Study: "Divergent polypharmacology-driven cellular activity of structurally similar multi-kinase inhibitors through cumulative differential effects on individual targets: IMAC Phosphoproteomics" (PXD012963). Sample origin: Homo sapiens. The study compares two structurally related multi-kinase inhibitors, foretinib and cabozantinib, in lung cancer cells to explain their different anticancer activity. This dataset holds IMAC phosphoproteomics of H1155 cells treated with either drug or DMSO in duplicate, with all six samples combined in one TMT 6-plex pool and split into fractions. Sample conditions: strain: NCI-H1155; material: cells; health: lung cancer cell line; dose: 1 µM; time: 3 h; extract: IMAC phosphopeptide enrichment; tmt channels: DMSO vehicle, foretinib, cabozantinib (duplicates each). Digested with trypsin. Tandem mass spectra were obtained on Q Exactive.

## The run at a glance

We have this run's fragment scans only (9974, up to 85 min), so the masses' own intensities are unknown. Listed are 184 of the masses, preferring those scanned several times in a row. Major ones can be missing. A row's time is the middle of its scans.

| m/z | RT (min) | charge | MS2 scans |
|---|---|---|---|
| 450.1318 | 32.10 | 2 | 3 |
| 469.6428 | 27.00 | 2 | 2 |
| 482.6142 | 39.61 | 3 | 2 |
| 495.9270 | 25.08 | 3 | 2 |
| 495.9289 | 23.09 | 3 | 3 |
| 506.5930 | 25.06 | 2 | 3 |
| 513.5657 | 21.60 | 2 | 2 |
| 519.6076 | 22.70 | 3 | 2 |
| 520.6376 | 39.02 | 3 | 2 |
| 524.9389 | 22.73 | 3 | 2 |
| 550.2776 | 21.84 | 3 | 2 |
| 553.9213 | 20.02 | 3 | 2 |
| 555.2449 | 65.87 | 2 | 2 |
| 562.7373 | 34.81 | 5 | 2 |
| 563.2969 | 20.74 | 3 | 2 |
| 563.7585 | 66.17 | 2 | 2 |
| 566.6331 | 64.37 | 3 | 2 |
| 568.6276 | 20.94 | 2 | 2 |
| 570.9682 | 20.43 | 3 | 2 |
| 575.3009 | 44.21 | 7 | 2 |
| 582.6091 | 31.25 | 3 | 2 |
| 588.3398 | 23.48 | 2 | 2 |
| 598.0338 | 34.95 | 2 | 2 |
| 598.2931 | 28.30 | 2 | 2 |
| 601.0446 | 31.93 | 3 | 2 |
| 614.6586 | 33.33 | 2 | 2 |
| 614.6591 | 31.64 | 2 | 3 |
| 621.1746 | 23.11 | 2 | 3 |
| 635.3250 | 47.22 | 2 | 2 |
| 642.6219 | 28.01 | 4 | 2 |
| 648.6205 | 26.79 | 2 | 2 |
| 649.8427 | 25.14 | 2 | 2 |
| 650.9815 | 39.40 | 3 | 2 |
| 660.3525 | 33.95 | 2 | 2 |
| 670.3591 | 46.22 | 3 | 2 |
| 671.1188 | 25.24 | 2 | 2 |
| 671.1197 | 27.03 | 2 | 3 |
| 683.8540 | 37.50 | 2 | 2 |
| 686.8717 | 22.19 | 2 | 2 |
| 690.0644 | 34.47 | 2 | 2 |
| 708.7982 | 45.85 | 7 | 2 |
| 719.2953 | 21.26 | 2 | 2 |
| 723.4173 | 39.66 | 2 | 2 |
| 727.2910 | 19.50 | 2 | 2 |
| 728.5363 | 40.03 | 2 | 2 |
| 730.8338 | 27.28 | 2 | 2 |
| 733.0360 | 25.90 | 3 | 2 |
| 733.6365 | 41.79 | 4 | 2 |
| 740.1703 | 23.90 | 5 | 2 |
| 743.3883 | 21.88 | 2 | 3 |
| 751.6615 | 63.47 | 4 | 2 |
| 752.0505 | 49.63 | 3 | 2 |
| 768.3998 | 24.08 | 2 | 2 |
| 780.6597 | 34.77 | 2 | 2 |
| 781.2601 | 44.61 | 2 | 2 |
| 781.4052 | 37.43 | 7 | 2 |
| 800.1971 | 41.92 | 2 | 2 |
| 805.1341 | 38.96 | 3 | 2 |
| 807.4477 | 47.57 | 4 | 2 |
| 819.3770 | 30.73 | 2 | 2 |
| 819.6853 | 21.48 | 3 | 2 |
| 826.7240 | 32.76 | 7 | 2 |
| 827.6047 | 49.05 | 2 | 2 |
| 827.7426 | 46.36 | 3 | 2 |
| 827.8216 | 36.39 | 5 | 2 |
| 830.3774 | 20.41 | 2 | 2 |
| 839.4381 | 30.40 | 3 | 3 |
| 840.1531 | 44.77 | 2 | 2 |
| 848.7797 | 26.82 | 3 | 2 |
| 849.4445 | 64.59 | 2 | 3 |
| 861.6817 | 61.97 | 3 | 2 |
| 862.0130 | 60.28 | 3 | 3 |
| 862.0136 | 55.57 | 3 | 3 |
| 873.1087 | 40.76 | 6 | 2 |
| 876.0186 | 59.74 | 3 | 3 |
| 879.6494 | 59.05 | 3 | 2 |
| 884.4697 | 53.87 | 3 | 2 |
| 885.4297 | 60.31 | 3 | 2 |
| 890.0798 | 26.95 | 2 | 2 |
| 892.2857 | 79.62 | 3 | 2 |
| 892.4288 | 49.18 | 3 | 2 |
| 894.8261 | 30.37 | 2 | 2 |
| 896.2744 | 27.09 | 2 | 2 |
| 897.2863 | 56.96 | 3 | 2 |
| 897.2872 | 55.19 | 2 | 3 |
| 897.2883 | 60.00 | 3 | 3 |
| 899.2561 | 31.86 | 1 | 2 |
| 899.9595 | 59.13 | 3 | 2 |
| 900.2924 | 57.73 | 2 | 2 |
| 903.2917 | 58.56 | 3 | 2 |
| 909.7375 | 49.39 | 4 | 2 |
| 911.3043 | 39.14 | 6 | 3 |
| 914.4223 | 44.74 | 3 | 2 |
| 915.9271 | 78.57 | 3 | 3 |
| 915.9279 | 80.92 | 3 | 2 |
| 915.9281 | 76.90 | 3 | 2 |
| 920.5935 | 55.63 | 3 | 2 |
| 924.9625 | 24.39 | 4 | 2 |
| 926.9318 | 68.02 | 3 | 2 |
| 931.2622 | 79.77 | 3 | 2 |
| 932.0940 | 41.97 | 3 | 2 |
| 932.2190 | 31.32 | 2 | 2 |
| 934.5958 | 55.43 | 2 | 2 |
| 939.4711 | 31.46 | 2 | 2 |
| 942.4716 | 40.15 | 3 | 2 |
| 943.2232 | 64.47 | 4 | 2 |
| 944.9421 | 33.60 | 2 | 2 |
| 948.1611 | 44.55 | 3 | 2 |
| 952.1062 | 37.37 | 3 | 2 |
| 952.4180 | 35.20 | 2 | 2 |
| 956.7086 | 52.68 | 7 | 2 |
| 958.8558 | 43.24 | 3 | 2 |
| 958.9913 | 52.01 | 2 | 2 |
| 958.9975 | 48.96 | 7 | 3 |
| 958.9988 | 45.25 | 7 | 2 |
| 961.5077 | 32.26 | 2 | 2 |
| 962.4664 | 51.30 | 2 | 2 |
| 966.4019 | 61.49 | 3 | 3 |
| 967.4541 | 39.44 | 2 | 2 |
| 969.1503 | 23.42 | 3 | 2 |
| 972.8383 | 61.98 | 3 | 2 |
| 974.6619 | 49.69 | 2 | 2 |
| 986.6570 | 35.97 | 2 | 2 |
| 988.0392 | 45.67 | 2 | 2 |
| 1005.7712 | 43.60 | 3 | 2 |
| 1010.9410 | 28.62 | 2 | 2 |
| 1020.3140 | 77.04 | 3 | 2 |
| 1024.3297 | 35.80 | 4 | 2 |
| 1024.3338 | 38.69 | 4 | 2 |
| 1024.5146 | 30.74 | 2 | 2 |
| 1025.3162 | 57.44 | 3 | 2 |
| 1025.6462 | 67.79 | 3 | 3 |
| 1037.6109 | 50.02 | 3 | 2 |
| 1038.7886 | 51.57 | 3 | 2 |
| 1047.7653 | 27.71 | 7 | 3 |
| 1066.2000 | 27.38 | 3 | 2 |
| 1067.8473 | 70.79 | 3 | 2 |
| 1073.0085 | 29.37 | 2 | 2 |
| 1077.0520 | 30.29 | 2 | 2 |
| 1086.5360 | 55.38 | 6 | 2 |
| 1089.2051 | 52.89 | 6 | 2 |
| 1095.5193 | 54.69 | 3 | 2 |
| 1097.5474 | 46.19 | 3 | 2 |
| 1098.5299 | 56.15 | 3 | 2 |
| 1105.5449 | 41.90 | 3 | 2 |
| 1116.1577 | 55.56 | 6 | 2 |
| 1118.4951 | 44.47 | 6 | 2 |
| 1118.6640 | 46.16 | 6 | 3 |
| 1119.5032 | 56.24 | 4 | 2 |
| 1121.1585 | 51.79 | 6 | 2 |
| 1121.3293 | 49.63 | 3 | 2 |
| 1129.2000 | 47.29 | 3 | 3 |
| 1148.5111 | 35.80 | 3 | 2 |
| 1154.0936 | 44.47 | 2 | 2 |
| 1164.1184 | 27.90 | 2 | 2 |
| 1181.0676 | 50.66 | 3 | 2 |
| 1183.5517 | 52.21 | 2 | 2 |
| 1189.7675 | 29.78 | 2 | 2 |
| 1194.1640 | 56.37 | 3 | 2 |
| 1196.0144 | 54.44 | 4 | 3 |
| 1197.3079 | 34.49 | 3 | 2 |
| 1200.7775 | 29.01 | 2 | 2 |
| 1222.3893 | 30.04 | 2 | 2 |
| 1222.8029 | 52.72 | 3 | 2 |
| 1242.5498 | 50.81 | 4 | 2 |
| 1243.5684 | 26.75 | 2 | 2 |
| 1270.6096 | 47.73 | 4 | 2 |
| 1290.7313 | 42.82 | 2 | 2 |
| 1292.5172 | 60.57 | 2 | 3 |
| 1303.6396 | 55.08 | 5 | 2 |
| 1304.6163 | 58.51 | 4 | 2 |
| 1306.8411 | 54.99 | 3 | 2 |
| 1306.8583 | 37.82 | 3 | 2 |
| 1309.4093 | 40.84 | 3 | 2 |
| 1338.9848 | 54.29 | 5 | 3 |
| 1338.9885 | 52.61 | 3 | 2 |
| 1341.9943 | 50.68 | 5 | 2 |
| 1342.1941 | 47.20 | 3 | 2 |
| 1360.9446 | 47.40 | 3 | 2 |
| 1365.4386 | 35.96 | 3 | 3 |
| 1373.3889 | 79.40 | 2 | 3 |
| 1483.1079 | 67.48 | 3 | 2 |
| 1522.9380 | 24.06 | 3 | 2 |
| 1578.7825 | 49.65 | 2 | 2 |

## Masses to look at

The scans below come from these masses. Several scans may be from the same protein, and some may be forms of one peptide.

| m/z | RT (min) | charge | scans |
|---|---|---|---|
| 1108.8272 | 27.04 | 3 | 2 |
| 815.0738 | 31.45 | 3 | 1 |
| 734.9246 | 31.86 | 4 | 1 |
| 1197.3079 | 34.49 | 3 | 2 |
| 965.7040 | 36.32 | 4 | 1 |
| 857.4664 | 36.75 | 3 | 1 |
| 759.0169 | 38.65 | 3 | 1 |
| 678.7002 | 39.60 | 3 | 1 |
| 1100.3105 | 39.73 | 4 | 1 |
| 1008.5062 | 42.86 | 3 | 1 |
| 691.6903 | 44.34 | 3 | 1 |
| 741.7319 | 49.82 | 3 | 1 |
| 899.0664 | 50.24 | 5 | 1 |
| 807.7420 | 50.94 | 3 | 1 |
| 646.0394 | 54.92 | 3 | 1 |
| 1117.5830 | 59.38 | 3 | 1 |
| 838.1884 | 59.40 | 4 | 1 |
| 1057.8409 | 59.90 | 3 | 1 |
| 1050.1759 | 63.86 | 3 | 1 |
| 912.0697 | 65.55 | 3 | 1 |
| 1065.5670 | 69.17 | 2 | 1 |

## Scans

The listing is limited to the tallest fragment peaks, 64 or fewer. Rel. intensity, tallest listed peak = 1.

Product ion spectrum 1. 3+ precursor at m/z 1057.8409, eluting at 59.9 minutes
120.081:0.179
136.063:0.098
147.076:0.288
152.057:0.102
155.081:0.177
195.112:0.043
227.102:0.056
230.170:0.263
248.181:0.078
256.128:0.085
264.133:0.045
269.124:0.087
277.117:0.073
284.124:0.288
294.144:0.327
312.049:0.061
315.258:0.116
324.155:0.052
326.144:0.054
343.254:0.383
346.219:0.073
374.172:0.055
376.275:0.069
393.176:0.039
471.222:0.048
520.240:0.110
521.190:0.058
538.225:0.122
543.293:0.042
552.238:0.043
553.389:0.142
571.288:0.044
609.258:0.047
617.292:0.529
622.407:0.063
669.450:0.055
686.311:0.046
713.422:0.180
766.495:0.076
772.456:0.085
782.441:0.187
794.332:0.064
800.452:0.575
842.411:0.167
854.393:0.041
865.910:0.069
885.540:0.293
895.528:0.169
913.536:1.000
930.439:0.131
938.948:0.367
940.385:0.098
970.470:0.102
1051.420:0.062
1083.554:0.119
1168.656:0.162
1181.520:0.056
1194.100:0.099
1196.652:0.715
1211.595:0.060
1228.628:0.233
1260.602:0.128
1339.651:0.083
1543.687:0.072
Assigned peaks: {"y1 +Q": 147.076, "y2 +F": 294.144, "y4 +PE": 520.240, "y5 +P": 617.292, "y7 +RS[+79.9663]": 940.385, "b1 +[+229.1629]-L": 343.254, "b3 +PL": 553.389, "y2-NH3": 277.117, "y6-H3PO4": 686.311, "y7-H3PO4": 842.411, "y8-H3PO4": 970.470, "y8-NH3": 1051.420, "y9-H3PO4": 1083.554, "y17-H3PO4(2+)": 938.948, "a1": 315.258, "int PGN": 269.124, "int PGE": 284.124, "int PPE": 324.155, "int PGNG": 326.144, "int PEF": 374.172, "int PPEF": 471.222, "int PGNGPD": 538.225, "int PGEPGN": 552.238, "immonium F": 120.081, "intact tag": 230.170}
Suggested sequence: [+229.1629]-LPLC[+58.0055]SLPGEPGNGPDQQLQRS[+79.9663]PPEFQ
Confidence in the match: fairly high

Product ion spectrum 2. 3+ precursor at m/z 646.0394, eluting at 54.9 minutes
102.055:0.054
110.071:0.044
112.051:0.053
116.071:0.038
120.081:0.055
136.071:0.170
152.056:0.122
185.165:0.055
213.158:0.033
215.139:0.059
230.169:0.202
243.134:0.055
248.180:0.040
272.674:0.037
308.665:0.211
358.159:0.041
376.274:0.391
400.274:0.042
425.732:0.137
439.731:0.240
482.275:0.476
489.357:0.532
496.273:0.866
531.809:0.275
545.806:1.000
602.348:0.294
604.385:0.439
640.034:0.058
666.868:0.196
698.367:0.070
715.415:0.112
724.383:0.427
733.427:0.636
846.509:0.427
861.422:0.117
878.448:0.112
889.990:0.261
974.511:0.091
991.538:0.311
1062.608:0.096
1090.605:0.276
Assigned peaks: {"y1 +K(tmt)": 376.274, "y2 +L": 489.357, "y3 +D": 604.385, "y4 +E": 733.427, "y5 +I": 846.509, "b3(2+) +(tmt)-DRD": 308.665, "b5 +VY": 878.448, "b5(2+)": 439.731, "b6 +L": 991.538, "b6(2+)": 496.273, "b7 +V": 1090.605, "b7(2+)": 545.806, "b8(2+) +I": 602.348, "b9(2+) +E": 666.868, "b10(2+) +D": 724.383, "y4-H2O": 715.415, "b4-NH3": 698.367, "b5-NH3": 861.422, "b6-NH3": 974.511, "a7": 1062.608, "p-H2O(3+)": 640.034, "int LV-CO": 185.165, "int LV": 213.158, "int IE-CO": 215.139, "int IE": 243.134, "int IED": 358.159, "immonium E": 102.055, "intact tag": 230.169}
Suggested sequence: (tmt)-DRDVYLVIEDLK(tmt)
Confidence in the match: high

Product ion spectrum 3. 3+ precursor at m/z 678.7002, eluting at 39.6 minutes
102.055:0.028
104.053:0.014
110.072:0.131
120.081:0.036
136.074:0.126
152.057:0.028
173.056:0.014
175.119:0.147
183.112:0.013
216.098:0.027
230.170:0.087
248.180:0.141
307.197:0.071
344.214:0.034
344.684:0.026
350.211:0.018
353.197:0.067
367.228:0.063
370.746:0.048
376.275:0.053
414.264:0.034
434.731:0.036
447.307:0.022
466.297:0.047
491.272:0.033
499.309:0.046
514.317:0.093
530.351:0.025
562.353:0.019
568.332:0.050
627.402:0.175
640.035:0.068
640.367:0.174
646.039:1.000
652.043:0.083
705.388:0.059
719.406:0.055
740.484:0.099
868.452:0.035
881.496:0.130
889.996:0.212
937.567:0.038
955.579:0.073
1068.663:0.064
Assigned peaks: {"y1 +R": 175.119, "y4 +PAR": 499.309, "b1 +(tmt)-N": 344.214, "b3 +VA": 514.317, "b4 +L": 627.402, "b5 +L": 740.484, "b7 +SQ": 955.579, "b8 +L": 1068.663, "y5-H3PO4": 568.332, "y6-H3PO4": 705.388, "y6-H3PO4(2+)": 353.197, "y7-H3PO4": 868.452, "y7-H3PO4(2+)": 434.731, "y8-H3PO4(2+)": 491.272, "b7-H2O": 937.567, "b11-H3PO4(2+)": 719.406, "b14-H3PO4(2+)": 881.496, "p-H3PO4(3+)": 646.039, "int SQ": 216.098, "immonium H": 110.072, "immonium Y": 136.074, "intact tag": 230.170}
Suggested sequence: (tmt)-NVALLSQLYHS(ph)PARR
Confidence in the match: high

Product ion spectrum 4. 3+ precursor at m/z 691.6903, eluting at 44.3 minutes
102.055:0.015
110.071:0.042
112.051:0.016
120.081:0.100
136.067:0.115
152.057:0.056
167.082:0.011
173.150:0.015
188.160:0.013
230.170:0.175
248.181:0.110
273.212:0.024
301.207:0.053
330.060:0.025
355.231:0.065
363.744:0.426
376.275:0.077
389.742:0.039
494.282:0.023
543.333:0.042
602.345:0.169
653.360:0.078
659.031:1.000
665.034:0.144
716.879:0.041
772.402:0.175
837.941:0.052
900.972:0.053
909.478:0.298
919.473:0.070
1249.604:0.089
Assigned peaks: {"y1 +K(tmt)": 376.275, "y4(2+) +PPR": 363.744, "b1 +(tmt)-A": 301.207, "b3 +LE": 543.333, "b5 +ND": 772.402, "b6 +F": 919.473, "y4-NH3(2+)": 355.231, "y8-H3PO4(2+)": 602.345, "y10-H3PO4(2+)": 716.879, "y12-H3PO4(2+)": 837.941, "b9-H3PO4": 1249.604, "a1": 273.212, "p-H3PO4(3+)": 659.031, "immonium E": 102.055, "immonium F": 120.081, "intact tag": 230.170}
Suggested sequence: (tmt)-ALENDFFNS(ph)PPRK(tmt)
Confidence in the match: high

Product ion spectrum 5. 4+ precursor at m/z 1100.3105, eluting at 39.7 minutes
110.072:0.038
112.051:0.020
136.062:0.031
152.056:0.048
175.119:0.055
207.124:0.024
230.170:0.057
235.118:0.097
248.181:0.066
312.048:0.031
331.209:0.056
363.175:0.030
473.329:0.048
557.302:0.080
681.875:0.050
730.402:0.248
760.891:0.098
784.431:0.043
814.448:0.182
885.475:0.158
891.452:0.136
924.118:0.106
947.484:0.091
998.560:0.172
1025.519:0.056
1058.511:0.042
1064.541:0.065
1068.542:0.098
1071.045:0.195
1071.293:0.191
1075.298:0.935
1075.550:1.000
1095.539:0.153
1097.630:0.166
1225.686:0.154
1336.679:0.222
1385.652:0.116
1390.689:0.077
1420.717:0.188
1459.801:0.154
Assigned peaks: {"y1 +R": 175.119, "y3 +GV": 331.209, "y5 +PE": 557.302, "y7 +NL": 784.431, "y8 +T": 885.475, "y9 +I": 998.560, "y10 +V": 1097.630, "y11 +Q": 1225.686, "y12(2+) +H": 681.875, "y13 +P": 1459.801, "y13(2+)": 730.402, "y15(2+) +PA": 814.448, "int PHQ": 363.175, "immonium H": 110.072, "intact tag": 230.170}
Suggested sequence: [+229.1629]-SSTS[+79.9663]PC[+58.0055]GTSK[+229.1629]SPNREWEVLQPAPHQVITNLPEGVR
Confidence in the match: low
Runners-up: [+229.1629]-S[+79.9663]STSPC[+58.0055]GTSK[+229.1629]SPNREWEVLQPAPHQVITNLPEGVR [very low]; [+229.1629]-SSTSPC[+58.0055]GTSK[+229.1629]S[+79.9663]PNREWEVLQPAPHQVITNLPEGVR [very low]; [+229.1629]-SS[+79.9663]TSPC[+58.0055]GTSK[+229.1629]SPNREWEVLQPAPHQVITNLPEGVR [very low]

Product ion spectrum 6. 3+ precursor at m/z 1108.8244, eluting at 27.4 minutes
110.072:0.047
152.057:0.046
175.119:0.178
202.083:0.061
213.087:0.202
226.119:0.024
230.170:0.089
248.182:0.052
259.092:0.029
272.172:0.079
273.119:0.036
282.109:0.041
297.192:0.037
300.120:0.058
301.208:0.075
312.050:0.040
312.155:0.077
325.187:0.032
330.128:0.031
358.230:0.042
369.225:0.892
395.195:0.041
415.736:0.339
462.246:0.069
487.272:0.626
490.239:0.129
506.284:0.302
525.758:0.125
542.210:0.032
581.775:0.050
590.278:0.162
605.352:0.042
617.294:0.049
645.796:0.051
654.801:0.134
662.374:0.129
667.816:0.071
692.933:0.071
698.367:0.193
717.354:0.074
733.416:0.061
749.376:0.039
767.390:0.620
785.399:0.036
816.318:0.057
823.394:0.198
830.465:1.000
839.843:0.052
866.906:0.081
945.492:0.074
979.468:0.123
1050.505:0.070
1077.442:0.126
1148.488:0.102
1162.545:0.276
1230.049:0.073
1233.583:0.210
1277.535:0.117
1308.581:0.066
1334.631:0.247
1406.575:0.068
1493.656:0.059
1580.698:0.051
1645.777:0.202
Assigned peaks: {"y1 +R": 175.119, "y2 +P": 272.172, "y3 +P": 369.225, "y4 +H": 506.284, "y5 +V": 605.352, "y6 +G": 662.374, "y7 +A": 733.416, "y8 +P": 830.465, "y8(2+)": 415.736, "y9 +D": 945.492, "b1 +[+229.1629]-A": 301.208, "b2 +G": 358.230, "b3 +E": 487.272, "b5 +PN": 698.367, "b8 +S[+79.9663]PD": 1077.442, "b9 +A": 1148.488, "b10 +E": 1277.535, "b11 +E": 1406.575, "b6-H3PO4": 767.390, "b8-H3PO4": 979.468, "b9-H3PO4": 1050.505, "b14-H3PO4": 1580.698, "int NS": 202.083, "int PD": 213.087, "int PAG": 226.119, "int EE": 259.092, "int ANS": 273.119, "int SPD-H2O": 282.109, "int SPD": 300.120, "int PDV": 312.155, "int PAGV": 325.187, "int AEE": 330.128, "int PAGVH": 462.246, "int PDAEE": 542.210, "immonium H": 110.072, "intact tag": 230.170}
Suggested sequence: [+229.1629]-AGEPNS[+79.9663]PDAEEANSPDVTAGC[+58.0055]DPAGVHPPR
Confidence in the match: fairly high

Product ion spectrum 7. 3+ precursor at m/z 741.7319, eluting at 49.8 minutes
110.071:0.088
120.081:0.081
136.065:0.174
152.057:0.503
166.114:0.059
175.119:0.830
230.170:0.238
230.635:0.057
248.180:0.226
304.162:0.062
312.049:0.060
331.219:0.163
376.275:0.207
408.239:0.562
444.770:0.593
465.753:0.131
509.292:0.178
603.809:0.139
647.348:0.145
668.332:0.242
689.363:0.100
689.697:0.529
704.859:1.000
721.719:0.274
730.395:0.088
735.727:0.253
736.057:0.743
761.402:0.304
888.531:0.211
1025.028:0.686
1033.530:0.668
Assigned peaks: {"y1 +R": 175.119, "y2 +R": 331.219, "y2(2+)": 166.114, "y3(2+) +E": 230.635, "y6(2+) +ILE": 408.239, "y7(2+) +D": 465.753, "y9(2+) +FE": 603.809, "y10(2+) +E": 668.332, "b3 +(tmt)-K(tmt)WD": 888.531, "b3(2+)": 444.770, "b4(2+) +E": 509.292, "b6(2+) +FE": 647.348, "b7(2+) +D": 704.859, "b8(2+) +I": 761.402, "b12(2+)": 1025.028, "p-H2O(3+)": 735.727, "p-NH3(3+)": 736.057, "immonium F": 120.081, "intact tag": 230.170}
Suggested sequence: (tmt)-K(tmt)WDEFEDILEERR
Confidence in the match: high

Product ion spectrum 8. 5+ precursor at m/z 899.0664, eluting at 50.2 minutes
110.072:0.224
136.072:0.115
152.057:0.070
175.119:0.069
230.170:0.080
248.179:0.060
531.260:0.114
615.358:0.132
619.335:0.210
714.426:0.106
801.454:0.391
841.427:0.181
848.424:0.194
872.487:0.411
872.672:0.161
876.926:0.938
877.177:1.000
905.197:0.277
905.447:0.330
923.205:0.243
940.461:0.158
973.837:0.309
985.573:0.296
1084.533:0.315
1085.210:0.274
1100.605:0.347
Assigned peaks: {"y1 +R": 175.119, "y5": 615.358, "y6 +V": 714.426, "y7 +S": 801.454, "y8 +A": 872.487, "y9 +L": 985.573, "y10 +D": 1100.605, "y11(2+) +H": 619.335, "b3 +(tmt)-DAD": 531.260, "immonium H": 110.072, "intact tag": 230.170}
Suggested sequence: (tmt)-DADETK(tmt)EWIEEK(tmt)NQALNTDNYGHDLASVQALQR picked at isotope +2
Confidence in the match: medium
Runners-up: (tmt)-DADETK(tmt)EWIEEK(tmt)N(deam)QALNTDNYGHDLASVQALQR picked at isotope +1 [very low]; (tmt)-DADETK(tmt)EWIEEK(tmt)NQALN(deam)TDNYGHDLASVQALQR picked at isotope +1 [very low]; (tmt)-DADETK(tmt)EWIEEK(tmt)NQALNTDN(deam)YGHDLASVQALQR picked at isotope +1 [very low]

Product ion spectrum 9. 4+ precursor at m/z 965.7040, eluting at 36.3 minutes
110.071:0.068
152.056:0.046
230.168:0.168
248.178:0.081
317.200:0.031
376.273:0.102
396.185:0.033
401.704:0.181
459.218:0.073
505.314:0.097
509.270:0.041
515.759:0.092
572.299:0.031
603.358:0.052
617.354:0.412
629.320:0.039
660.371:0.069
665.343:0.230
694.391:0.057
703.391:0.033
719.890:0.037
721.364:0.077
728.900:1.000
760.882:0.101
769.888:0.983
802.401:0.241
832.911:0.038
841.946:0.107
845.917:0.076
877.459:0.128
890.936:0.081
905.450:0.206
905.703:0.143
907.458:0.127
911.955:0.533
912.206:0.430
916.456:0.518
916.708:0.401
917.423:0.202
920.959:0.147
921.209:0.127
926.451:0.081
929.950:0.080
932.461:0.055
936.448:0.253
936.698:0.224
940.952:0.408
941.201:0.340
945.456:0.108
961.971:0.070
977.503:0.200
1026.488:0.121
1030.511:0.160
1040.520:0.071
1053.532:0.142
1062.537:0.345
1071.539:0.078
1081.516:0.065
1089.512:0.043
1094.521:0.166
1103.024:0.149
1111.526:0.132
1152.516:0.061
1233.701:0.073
Assigned peaks: {"y1 +K[+229.1629]": 376.273, "y2 +E": 505.314, "b1 +[+229.1629]-S": 317.200, "b4 +TLE": 660.371, "b7 +SEK[+229.1629]": 1233.701, "b7(2+)": 617.354, "b9(2+) +PG": 694.391, "b12(2+) +S[+79.9663]PE": 890.936, "b13(2+) +A": 926.451, "b14(2+) +A": 961.971, "b15(2+) +E": 1026.488, "b10-H3PO4(2+)": 728.900, "b12-H3PO4(2+)": 841.946, "b13-H3PO4(2+)": 877.459, "b15-H3PO4(2+)": 977.503, "b17-H3PO4(2+)": 1111.526, "p-H3PO4(4+)": 940.952, "int PPSN": 396.185, "int PPSNI": 509.270, "immonium H": 110.071, "intact tag": 230.168, "p-H3PO4(4+) 13C": 941.201}
Suggested sequence: [+229.1629]-STLESEK[+229.1629]PGS[+79.9663]PEAAETS[+79.9663]PPSNIIDHC[+58.0055]EK[+229.1629] picked at isotope +1
Confidence in the match: medium
Runners-up: [+229.1629]-STLESEK[+229.1629]PGS[+79.9663]PEAAETSPPS[+79.9663]NIIDHC[+58.0055]EK[+229.1629] picked at isotope +1 [very low]; [+229.1629]-STLESEK[+229.1629]PGS[+79.9663]PEAAET[+79.9663]SPPSNIIDHC[+58.0055]EK[+229.1629] picked at isotope +1 [very low]

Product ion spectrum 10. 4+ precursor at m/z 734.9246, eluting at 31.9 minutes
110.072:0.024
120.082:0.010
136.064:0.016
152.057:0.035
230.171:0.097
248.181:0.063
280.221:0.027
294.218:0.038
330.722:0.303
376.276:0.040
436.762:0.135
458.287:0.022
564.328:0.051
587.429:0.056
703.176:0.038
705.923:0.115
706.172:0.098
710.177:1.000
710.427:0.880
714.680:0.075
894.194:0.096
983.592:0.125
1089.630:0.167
Assigned peaks: {"y1 +K(tmt)": 376.276, "y3(2+) +QR": 330.722, "y5(2+) +PD": 436.762, "b1 +(tmt)-K(tmt)": 587.429, "b1(2+)": 294.218, "b5(2+)": 458.287, "b7(2+) +PD": 564.328, "b12-H3PO4(2+)": 983.592, "b14-H3PO4(2+)": 1089.630, "p-H3PO4(4+)": 710.177, "intact tag": 230.171, "p-H3PO4(4+) 13C": 710.427}
Suggested sequence: (tmt)-K(tmt)PSGSPDLWK(tmt)LS(ph)PDQRK(tmt) picked at isotope +1
Confidence in the match: fairly high

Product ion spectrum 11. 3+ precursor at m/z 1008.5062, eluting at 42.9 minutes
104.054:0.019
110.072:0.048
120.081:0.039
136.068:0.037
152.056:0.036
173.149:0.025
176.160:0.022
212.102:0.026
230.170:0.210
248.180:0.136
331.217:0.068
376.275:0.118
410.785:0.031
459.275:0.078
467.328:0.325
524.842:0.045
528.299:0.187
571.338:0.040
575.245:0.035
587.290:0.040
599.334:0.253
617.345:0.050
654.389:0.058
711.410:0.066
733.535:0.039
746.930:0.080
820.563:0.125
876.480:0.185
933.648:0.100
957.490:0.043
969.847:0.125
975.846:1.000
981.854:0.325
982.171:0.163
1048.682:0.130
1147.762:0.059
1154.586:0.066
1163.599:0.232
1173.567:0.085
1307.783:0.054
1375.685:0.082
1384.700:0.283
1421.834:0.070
Assigned peaks: {"y1 +K[+229.1629]": 376.275, "y2 +K[+229.1629]": 733.535, "y3 +S": 820.563, "y3(2+)": 410.785, "y4 +I": 933.648, "y4(2+)": 467.328, "y5 +D": 1048.682, "y5(2+)": 524.842, "b1 +[+229.1629]-T": 331.217, "b2 +Q": 459.275, "b3-H3PO4": 528.299, "b4-H3PO4": 599.334, "b7-H3PO4": 957.490, "b9-H3PO4": 1173.567, "p-H3PO4(3+)": 975.846, "int PN": 212.102, "int PNFTD": 575.245, "immonium M": 104.054, "immonium F": 120.081, "intact tag": 230.170}
Suggested sequence: [+229.1629]-TQS[+79.9663]APNFTDMQANC[+58.0055]VDISK[+229.1629]K[+229.1629]
Confidence in the match: medium
Runners-up: [+229.1629]-TQSAPNFT[+79.9663]DMQANC[+58.0055]VDISK[+229.1629]K[+229.1629] [very low]

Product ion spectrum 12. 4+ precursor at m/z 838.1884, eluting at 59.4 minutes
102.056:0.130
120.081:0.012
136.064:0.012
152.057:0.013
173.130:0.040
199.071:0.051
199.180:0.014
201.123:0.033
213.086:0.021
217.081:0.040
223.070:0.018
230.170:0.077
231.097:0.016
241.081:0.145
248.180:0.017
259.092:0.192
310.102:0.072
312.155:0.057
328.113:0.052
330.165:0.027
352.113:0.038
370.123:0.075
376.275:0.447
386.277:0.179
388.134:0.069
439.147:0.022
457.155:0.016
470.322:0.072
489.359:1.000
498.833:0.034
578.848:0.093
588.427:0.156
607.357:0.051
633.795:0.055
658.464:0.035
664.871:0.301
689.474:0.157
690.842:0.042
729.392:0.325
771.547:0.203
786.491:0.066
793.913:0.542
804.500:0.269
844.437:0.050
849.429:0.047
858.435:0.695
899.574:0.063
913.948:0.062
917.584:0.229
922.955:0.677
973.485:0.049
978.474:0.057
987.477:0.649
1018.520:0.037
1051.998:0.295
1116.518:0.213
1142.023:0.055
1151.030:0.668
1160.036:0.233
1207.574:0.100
Assigned peaks: {"y1 +K[+229.1629]": 376.275, "y2 +L": 489.359, "y3 +V": 588.427, "y4 +T": 689.474, "y5 +D": 804.500, "y6 +L": 917.584, "b2 +[+229.1629]-K[+229.1629]A": 658.464, "b3 +I": 771.547, "b3(2+)": 386.277, "b5(2+) +PA": 470.322, "b6(2+) +G": 498.833, "y5-H2O": 786.491, "y6-H2O": 899.574, "int ESI-H2O": 312.155, "int ESI": 330.165, "int EEE-H2O": 370.123, "int EEE": 388.134, "immonium E": 102.056, "intact tag": 230.170}
Suggested sequence: [+229.1629]-K[+229.1629]AIPAGC[+58.0055]GDEEEEEEESILDTVLK[+229.1629]
Confidence in the match: fairly high

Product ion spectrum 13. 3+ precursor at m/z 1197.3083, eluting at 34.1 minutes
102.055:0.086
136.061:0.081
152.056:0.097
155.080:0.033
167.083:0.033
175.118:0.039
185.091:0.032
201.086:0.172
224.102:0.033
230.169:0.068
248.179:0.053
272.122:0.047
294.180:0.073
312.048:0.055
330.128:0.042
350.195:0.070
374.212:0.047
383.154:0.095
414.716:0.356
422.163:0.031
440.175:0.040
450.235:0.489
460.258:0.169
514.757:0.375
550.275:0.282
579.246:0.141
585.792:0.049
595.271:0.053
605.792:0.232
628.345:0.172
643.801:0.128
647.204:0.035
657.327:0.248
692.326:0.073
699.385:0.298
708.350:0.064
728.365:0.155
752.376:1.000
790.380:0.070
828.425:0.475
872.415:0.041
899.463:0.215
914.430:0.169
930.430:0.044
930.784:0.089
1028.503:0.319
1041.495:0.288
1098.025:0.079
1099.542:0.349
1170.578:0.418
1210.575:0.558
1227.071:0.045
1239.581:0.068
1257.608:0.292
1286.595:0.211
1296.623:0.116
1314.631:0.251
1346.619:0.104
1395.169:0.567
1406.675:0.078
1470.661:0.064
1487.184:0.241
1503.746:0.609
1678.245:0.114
Assigned peaks: none
Suggested sequence: no reliable match

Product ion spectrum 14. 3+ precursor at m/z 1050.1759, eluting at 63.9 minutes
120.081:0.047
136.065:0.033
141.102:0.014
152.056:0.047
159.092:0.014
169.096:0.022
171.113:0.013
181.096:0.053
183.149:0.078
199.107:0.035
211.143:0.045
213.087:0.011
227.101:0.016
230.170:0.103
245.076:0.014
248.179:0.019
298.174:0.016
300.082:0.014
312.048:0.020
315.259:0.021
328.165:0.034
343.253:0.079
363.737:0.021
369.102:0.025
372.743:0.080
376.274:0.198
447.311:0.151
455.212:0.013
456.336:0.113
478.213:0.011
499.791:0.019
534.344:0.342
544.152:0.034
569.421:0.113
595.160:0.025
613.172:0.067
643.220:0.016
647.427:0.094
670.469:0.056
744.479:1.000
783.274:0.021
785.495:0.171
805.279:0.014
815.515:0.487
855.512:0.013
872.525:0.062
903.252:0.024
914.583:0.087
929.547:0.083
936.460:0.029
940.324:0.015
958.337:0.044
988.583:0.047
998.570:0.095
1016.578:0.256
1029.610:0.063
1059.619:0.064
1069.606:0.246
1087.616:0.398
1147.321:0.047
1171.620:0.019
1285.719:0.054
Assigned peaks: {"y1 +K[+229.1629]": 376.274, "y2 +A": 447.311, "y3 +S": 534.344, "y4 +L": 647.427, "y5 +P": 744.479, "y5(2+)": 372.743, "y6 +A": 815.515, "y7 +V": 914.583, "y8 +D": 1029.610, "b1 +[+229.1629]-L": 343.253, "b2 +I": 456.336, "b3 +L": 569.421, "b4 +T": 670.469, "b5 +D": 785.495, "b6 +S": 872.525, "b7 +G": 929.547, "b8 +S": 1016.578, "b9 +A": 1087.616, "b11 +PT": 1285.719, "y5-H2O(2+)": 363.737, "b8-H2O": 998.570, "b9-H2O": 1069.606, "a1": 315.259, "a8": 988.583, "a9": 1059.619, "int AP-CO": 141.102, "int AP": 169.096, "int VA": 171.113, "int PT-H2O": 181.096, "int PL-CO": 183.149, "int PT": 199.107, "int PL": 211.143, "int DE": 245.076, "int PLS": 298.174, "immonium F": 120.081, "intact tag": 230.170}
Suggested sequence: [+229.1629]-LILTDSGSAPTFC[+58.0055]S[+79.9663]DDEDVAPLSAK[+229.1629]
Confidence in the match: fairly high

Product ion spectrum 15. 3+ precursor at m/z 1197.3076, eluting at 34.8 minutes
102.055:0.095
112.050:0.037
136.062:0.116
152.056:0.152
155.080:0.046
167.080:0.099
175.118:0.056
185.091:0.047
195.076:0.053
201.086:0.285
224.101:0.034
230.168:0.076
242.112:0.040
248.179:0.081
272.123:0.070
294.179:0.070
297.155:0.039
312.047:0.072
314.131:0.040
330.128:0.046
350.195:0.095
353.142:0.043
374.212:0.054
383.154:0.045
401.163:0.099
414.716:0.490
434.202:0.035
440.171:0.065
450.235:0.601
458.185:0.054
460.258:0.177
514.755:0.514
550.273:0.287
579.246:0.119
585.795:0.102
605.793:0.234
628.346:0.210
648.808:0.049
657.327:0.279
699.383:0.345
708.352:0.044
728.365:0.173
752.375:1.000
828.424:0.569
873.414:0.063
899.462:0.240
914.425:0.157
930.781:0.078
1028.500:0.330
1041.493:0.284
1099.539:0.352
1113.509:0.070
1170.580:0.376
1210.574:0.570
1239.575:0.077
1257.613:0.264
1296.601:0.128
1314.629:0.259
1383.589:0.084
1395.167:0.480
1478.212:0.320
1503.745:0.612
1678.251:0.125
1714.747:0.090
Assigned peaks: none
Suggested sequence: no confident match

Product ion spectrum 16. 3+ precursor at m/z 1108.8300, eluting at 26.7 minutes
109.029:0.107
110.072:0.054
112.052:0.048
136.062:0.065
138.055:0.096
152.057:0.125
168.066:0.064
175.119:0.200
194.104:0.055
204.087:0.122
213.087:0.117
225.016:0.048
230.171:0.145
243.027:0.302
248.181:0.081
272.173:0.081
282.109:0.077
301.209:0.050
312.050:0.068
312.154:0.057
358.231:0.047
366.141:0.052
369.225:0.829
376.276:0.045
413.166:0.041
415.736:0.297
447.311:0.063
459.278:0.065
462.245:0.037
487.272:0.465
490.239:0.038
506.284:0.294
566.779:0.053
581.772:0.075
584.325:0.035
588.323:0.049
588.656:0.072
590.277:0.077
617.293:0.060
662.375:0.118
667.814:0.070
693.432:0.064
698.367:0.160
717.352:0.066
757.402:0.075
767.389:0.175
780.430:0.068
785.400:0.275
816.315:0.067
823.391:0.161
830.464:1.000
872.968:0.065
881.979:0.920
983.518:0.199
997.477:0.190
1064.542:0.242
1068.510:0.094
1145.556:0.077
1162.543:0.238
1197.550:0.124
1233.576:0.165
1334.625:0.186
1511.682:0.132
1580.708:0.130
The same precursor as scan 6. A modification may sit on another residue here, which would move the fragments between the two sites. The peaks in common include scan 6's b5, y1, y2, y3, y4, y6, y8 and y8(2+).
Assigned peaks: {"y1 +R": 175.119, "y2 +P": 272.173, "y3 +P": 369.225, "y4 +H": 506.284, "y6 +GV": 662.375, "y8 +PA": 830.464, "y8(2+)": 415.736, "b1 +[+229.1629]-A": 301.209, "b2 +G": 358.231, "b3 +E": 487.272, "b4 +P": 584.325, "b5 +N": 698.367, "b6 +S": 785.400, "b8 +PD": 997.477, "b9 +A": 1068.510, "b10 +E": 1197.550, "b13 +EAN": 1511.682, "y5-NH3": 588.323, "b6-H2O": 767.389, "b14-H3PO4": 1580.708, "a3": 459.278, "a6": 757.402, "int PD": 213.087, "int PDV": 312.154, "int PDAE": 413.166, "int PAGVH": 462.245, "immonium H": 110.072, "intact tag": 230.171}
Suggested sequence: [+229.1629]-AGEPNSPDAEEANS[+79.9663]PDVTAGC[+58.0055]DPAGVHPPR
Confidence in the match: medium
Runners-up: [+229.1629]-AGEPNSPDAEEANSPDVT[+79.9663]AGC[+58.0055]DPAGVHPPR [very low]

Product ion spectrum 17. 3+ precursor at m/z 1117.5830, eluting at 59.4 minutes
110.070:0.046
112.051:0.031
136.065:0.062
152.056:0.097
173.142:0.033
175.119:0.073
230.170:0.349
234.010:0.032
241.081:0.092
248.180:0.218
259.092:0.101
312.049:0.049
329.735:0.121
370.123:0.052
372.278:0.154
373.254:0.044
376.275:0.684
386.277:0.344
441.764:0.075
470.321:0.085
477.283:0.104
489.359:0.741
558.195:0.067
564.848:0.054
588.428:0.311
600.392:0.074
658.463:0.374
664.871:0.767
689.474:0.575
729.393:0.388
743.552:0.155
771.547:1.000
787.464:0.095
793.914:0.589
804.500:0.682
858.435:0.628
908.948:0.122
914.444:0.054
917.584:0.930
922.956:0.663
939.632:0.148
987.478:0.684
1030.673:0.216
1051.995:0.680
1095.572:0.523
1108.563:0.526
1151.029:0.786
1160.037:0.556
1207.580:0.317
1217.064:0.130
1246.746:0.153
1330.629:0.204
Assigned peaks: {"y1 +K[+229.1629]": 376.275, "y2 +L": 489.359, "y3 +V": 588.428, "y4 +T": 689.474, "y5 +D": 804.500, "y6 +L": 917.584, "y7 +I": 1030.673, "y9 +ES": 1246.746, "b2 +[+229.1629]-K[+229.1629]A": 658.463, "b2(2+)": 329.735, "b3 +I": 771.547, "b3(2+)": 386.277, "b5 +PA": 939.632, "b5(2+)": 470.321, "b18(2+)": 1217.064, "b13-H2O(2+)": 914.444, "a3": 743.552, "int EE-H2O": 241.081, "int EE": 259.092, "intact tag": 230.170}
Suggested sequence: [+229.1629]-K[+229.1629]AIPAGC[+58.0055]GDEEEEEEESILDTVLK[+229.1629] picked at isotope +1
Confidence in the match: fairly high

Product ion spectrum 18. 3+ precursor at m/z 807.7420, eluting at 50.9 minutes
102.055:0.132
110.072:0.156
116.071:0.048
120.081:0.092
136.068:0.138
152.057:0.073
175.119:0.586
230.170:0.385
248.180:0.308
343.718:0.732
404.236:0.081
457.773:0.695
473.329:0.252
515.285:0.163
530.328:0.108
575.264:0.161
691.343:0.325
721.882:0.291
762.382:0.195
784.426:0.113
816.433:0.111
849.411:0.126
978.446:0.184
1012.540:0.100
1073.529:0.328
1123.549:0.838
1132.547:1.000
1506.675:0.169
Assigned peaks: {"y1 +R": 175.119, "y4 +ILE": 530.328, "y5(2+) +R": 343.718, "y7(2+) +ID": 457.773, "y8(2+) +D": 515.285, "y12(2+)": 721.882, "b2 +(tmt)-SS": 404.236, "b5 +TGE": 691.343, "b6 +A": 762.382, "b7 +S": 849.411, "b8 +E": 978.446, "b13": 1506.675, "b19(2+)": 1123.549, "y6-NH3": 784.426, "y8-NH3": 1012.540, "immonium E": 102.055, "intact tag": 230.170}
Suggested sequence: (tmt)-SSTGEASENGLEDIDRILER picked at isotope +1
Confidence in the match: high

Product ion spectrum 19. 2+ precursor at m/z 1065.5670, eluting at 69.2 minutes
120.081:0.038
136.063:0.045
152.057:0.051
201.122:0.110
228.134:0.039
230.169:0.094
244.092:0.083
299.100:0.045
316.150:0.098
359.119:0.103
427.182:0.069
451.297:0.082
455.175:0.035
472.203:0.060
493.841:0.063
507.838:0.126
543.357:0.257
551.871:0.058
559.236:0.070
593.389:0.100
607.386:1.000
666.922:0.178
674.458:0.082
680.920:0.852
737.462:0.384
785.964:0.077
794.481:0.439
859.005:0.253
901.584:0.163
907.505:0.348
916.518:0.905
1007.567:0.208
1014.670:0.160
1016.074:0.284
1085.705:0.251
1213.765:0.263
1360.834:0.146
Assigned peaks: {"y2 +LS(ph)": 299.100, "b2 +(tmt)-SK(tmt)": 674.458, "b4 +LN": 901.584, "b5 +L": 1014.670, "b6 +A": 1085.705, "b7 +Q": 1213.765, "b7(2+)": 607.386, "b8 +F": 1360.834, "b8(2+)": 680.920, "b9(2+) +L": 737.462, "b10(2+) +N": 794.481, "b11(2+) +E": 859.005, "b12(2+) +D": 916.518, "y2-H3PO4": 201.122, "y3-H3PO4": 316.150, "y5-H3PO4": 559.236, "b10-NH3(2+)": 785.964, "b12-H2O(2+)": 907.505, "int LN": 228.134, "int NE": 244.092, "int NED": 359.119, "int LNED": 472.203, "immonium F": 120.081, "intact tag": 230.169}
Suggested sequence: (tmt)-SK(tmt)LNLAQFLNEDLS(ph)
Confidence in the match: high

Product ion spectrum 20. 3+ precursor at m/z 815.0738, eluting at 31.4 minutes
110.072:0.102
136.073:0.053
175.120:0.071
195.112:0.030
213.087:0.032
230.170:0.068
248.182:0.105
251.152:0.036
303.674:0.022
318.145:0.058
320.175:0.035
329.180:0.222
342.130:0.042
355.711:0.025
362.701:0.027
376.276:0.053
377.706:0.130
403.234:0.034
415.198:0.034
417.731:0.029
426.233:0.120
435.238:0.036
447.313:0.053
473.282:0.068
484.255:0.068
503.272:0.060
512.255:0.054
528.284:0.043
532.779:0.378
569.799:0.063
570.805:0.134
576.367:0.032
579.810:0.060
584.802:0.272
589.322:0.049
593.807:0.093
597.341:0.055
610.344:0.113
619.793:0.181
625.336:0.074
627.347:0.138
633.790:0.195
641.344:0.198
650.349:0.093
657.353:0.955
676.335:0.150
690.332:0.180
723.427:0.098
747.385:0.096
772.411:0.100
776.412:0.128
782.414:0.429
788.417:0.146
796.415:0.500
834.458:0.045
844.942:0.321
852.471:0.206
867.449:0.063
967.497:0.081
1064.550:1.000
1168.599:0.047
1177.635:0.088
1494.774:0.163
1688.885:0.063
Assigned peaks: {"y1 +R": 175.120, "y4 +QVA": 473.282, "y5 +H": 610.344, "y6 +L": 723.427, "y7 +E": 852.471, "y8 +D": 967.497, "y8(2+)": 484.255, "y9 +P": 1064.550, "y9(2+)": 532.779, "y10 +I": 1177.635, "y10(2+)": 589.322, "y13 +PGY": 1494.774, "y14(2+) +P": 796.415, "y15 +P": 1688.885, "y15(2+)": 844.942, "b2(2+) +(tmt)-DR": 251.152, "b9(2+)": 633.790, "b10(2+) +I": 690.332, "y7-H2O": 834.458, "y7-H2O(2+)": 417.731, "b4-H3PO4": 657.353, "b4-H3PO4(2+)": 329.180, "b5-H3PO4(2+)": 377.706, "b6-H3PO4(2+)": 426.233, "b8-H3PO4(2+)": 503.272, "b9-H3PO4": 1168.599, "b9-H3PO4(2+)": 584.802, "b10-H3PO4(2+)": 641.344, "b12-H3PO4(2+)": 747.385, "p-H3PO4(3+)": 782.414, "int PP": 195.112, "int PD": 213.087, "int PGY": 318.145, "int PDE": 342.130, "int PPGY": 415.198, "int PPPGY": 512.255, "int PPGYI": 528.284, "int PPPGYI": 625.336, "immonium H": 110.072, "intact tag": 230.170}
Suggested sequence: (tmt)-DRSS(ph)PPPGYIPDELHQVAR
Confidence in the match: fairly high

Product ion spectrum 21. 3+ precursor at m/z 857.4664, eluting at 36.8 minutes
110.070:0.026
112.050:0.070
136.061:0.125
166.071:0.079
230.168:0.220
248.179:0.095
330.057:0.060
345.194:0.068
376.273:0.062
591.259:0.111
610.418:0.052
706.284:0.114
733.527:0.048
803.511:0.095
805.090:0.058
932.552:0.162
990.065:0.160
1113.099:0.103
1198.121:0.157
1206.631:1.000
Assigned peaks: {"y1 +K(tmt)": 376.273, "y2 +K(tmt)": 733.527, "y4(2+) +K(tmt)E": 610.418, "y7(2+) +SWI": 803.511, "y9(2+) +EE": 932.552, "y10(2+) +D": 990.065, "y12(2+) +MD": 1113.099, "b1 +(tmt)-D": 345.194, "b3 +MD": 591.259, "b4 +D": 706.284, "intact tag": 230.168}
Suggested sequence: (tmt)-DMDDEESWIK(tmt)EK(tmt)K(tmt) picked at isotope +1
Confidence in the match: high

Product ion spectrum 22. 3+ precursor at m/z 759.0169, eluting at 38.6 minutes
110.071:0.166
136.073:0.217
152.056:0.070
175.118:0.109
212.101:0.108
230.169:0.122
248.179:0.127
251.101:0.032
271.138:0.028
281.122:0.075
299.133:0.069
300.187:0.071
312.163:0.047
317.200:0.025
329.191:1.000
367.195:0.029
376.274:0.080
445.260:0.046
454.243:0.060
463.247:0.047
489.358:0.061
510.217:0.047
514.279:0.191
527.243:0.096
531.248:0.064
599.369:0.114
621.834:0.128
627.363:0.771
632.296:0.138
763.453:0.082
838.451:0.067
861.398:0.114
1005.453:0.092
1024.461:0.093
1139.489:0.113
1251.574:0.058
Assigned peaks: {"y1 +R": 175.118, "y3 +PG": 329.191, "y5 +SD": 531.248, "y6 +T": 632.296, "y8 +TQ": 861.398, "y9 +Y": 1024.461, "y10 +D": 1139.489, "b1 +(tmt)-S": 317.200, "b2 +Q": 445.260, "b9": 1251.574, "y3-NH3": 312.163, "b3-H3PO4": 514.279, "b4-H3PO4": 627.363, "b6-H3PO4": 838.451, "b7-H2O": 1005.453, "int PN": 212.101, "int PNS-H2O": 281.122, "int PNS": 299.133, "int PNSLD": 527.243, "immonium Y": 136.073, "intact tag": 230.169}
Suggested sequence: (tmt)-SQS(ph)LPNSLDYTQTSDPGR
Confidence in the match: high

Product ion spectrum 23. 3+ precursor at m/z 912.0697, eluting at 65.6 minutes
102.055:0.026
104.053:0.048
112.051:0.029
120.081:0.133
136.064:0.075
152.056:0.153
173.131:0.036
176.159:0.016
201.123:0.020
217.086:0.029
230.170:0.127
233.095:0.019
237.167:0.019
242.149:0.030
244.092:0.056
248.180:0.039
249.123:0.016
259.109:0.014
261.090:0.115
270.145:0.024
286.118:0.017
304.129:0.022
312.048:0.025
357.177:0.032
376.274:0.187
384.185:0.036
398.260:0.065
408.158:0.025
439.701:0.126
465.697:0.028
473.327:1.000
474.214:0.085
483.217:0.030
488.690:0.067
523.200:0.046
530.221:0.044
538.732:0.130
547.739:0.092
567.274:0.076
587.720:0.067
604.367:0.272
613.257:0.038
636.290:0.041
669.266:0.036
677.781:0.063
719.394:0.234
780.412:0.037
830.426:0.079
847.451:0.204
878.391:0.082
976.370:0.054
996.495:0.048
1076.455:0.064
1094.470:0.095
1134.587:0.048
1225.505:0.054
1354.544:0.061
Assigned peaks: {"y1 +K(tmt)": 376.274, "y2 +P": 473.327, "y2(2+)": 237.167, "y3 +M": 604.367, "y4 +D": 719.394, "y5 +Q": 847.451, "b3 +(tmt)-S(ph)VA": 567.274, "b6 +S(ph)NQ": 976.370, "y5-NH3": 830.426, "b2-H3PO4": 398.260, "b4-H3PO4": 636.290, "b6-H3PO4": 878.391, "b8-H3PO4": 1094.470, "b9-H3PO4": 1225.505, "b10-H3PO4": 1354.544, "int SL": 201.123, "int EM-CO": 233.095, "int LQ": 242.149, "int QD": 244.092, "int EM": 261.090, "int LQD": 357.177, "int MEF": 408.158, "immonium E": 102.055, "immonium M": 104.053, "immonium F": 120.081, "intact tag": 230.170}
Suggested sequence: (tmt)-S(ph)VAS(ph)NQSEMEFSSLQDMPK(tmt) picked at isotope +1
Confidence in the match: high

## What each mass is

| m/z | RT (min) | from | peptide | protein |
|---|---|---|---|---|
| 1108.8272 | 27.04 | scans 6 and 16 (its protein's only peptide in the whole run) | [+229.1629]-AGEPNS[+79.9663]PDAEEANSPDVTAGC[+58.0055]DPAGVHPPR | NSUN2 (rests on one peptide) |
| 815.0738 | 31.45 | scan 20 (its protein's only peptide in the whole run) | (tmt)-DRSS(ph)PPPGYIPDELHQVAR | MAP3K2 (rests on one peptide) |
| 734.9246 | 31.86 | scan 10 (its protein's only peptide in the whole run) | (tmt)-K(tmt)PSGSPDLWK(tmt)LS(ph)PDQRK(tmt) picked at isotope +1 | CHAMP1 (rests on one peptide) |
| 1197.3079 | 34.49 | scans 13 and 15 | unassigned | - |
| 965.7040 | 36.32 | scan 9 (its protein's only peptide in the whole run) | [+229.1629]-STLESEK[+229.1629]PGS[+79.9663]PEAAETS[+79.9663]PPSNIIDHC[+58.0055]EK[+229.1629] picked at isotope +1 (site uncertain) | RSF1 (rests on one peptide) |
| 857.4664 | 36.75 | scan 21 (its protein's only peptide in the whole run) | (tmt)-DMDDEESWIK(tmt)EK(tmt)K(tmt) picked at isotope +1 | SPTAN1 (rests on one peptide) |
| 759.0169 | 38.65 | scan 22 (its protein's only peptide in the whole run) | (tmt)-SQS(ph)LPNSLDYTQTSDPGR | RMDN3 (rests on one peptide) |
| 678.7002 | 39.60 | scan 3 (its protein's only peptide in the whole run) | (tmt)-NVALLSQLYHS(ph)PARR | ELAVL1 (rests on one peptide) |
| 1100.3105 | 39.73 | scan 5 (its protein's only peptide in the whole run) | [+229.1629]-SSTS[+79.9663]PC[+58.0055]GTSK[+229.1629]SPNREWEVLQPAPHQVITNLPEGVR (only a guess) | NCOR1, if the peptide is right (rests on one peptide) |
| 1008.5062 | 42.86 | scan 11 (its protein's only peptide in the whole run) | [+229.1629]-TQS[+79.9663]APNFTDMQANC[+58.0055]VDISK[+229.1629]K[+229.1629] (site uncertain) | OSBPL6 (rests on one peptide) |
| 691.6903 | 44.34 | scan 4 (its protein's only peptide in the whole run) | (tmt)-ALENDFFNS(ph)PPRK(tmt) | RRN3P2 (or a close relative) (rests on one peptide) |
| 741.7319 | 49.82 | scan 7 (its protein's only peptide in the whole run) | (tmt)-K(tmt)WDEFEDILEERR | GNPAT (rests on one peptide) |
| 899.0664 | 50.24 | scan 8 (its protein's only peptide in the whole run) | (tmt)-DADETK(tmt)EWIEEK(tmt)NQALNTDNYGHDLASVQALQR picked at isotope +2 (uncertain) | SPTAN1 (rests on one peptide) |
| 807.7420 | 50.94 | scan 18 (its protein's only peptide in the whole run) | (tmt)-SSTGEASENGLEDIDRILER picked at isotope +1 | TCF25 (rests on one peptide) |
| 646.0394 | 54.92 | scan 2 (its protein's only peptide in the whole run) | (tmt)-DRDVYLVIEDLK(tmt) | HAUS1 (rests on one peptide) |
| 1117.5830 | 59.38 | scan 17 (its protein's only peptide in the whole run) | [+229.1629]-K[+229.1629]AIPAGC[+58.0055]GDEEEEEEESILDTVLK[+229.1629] picked at isotope +1 | CPLX2 (rests on one peptide) |
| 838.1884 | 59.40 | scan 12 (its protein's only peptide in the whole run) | [+229.1629]-K[+229.1629]AIPAGC[+58.0055]GDEEEEEEESILDTVLK[+229.1629] | CPLX2 (rests on one peptide) |
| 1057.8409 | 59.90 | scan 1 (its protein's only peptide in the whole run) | [+229.1629]-LPLC[+58.0055]SLPGEPGNGPDQQLQRS[+79.9663]PPEFQ | ATXN7L3B (rests on one peptide) |
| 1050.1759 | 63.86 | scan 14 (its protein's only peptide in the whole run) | [+229.1629]-LILTDSGSAPTFC[+58.0055]S[+79.9663]DDEDVAPLSAK[+229.1629] | FAM193A (rests on one peptide) |
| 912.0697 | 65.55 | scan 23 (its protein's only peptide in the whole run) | (tmt)-S(ph)VAS(ph)NQSEMEFSSLQDMPK(tmt) picked at isotope +1 | CCAR2 (rests on one peptide) |
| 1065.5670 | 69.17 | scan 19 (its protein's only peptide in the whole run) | (tmt)-SK(tmt)LNLAQFLNEDLS(ph) | NCAPG (rests on one peptide) |

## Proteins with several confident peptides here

- Scans 8 and 21: 2 peptides of Spectrin alpha chain, non-erythrocytic 1 (SPTAN1, Q13813). These scans cover residues 1241-1273 and 1772-1784 of its 2472 residues.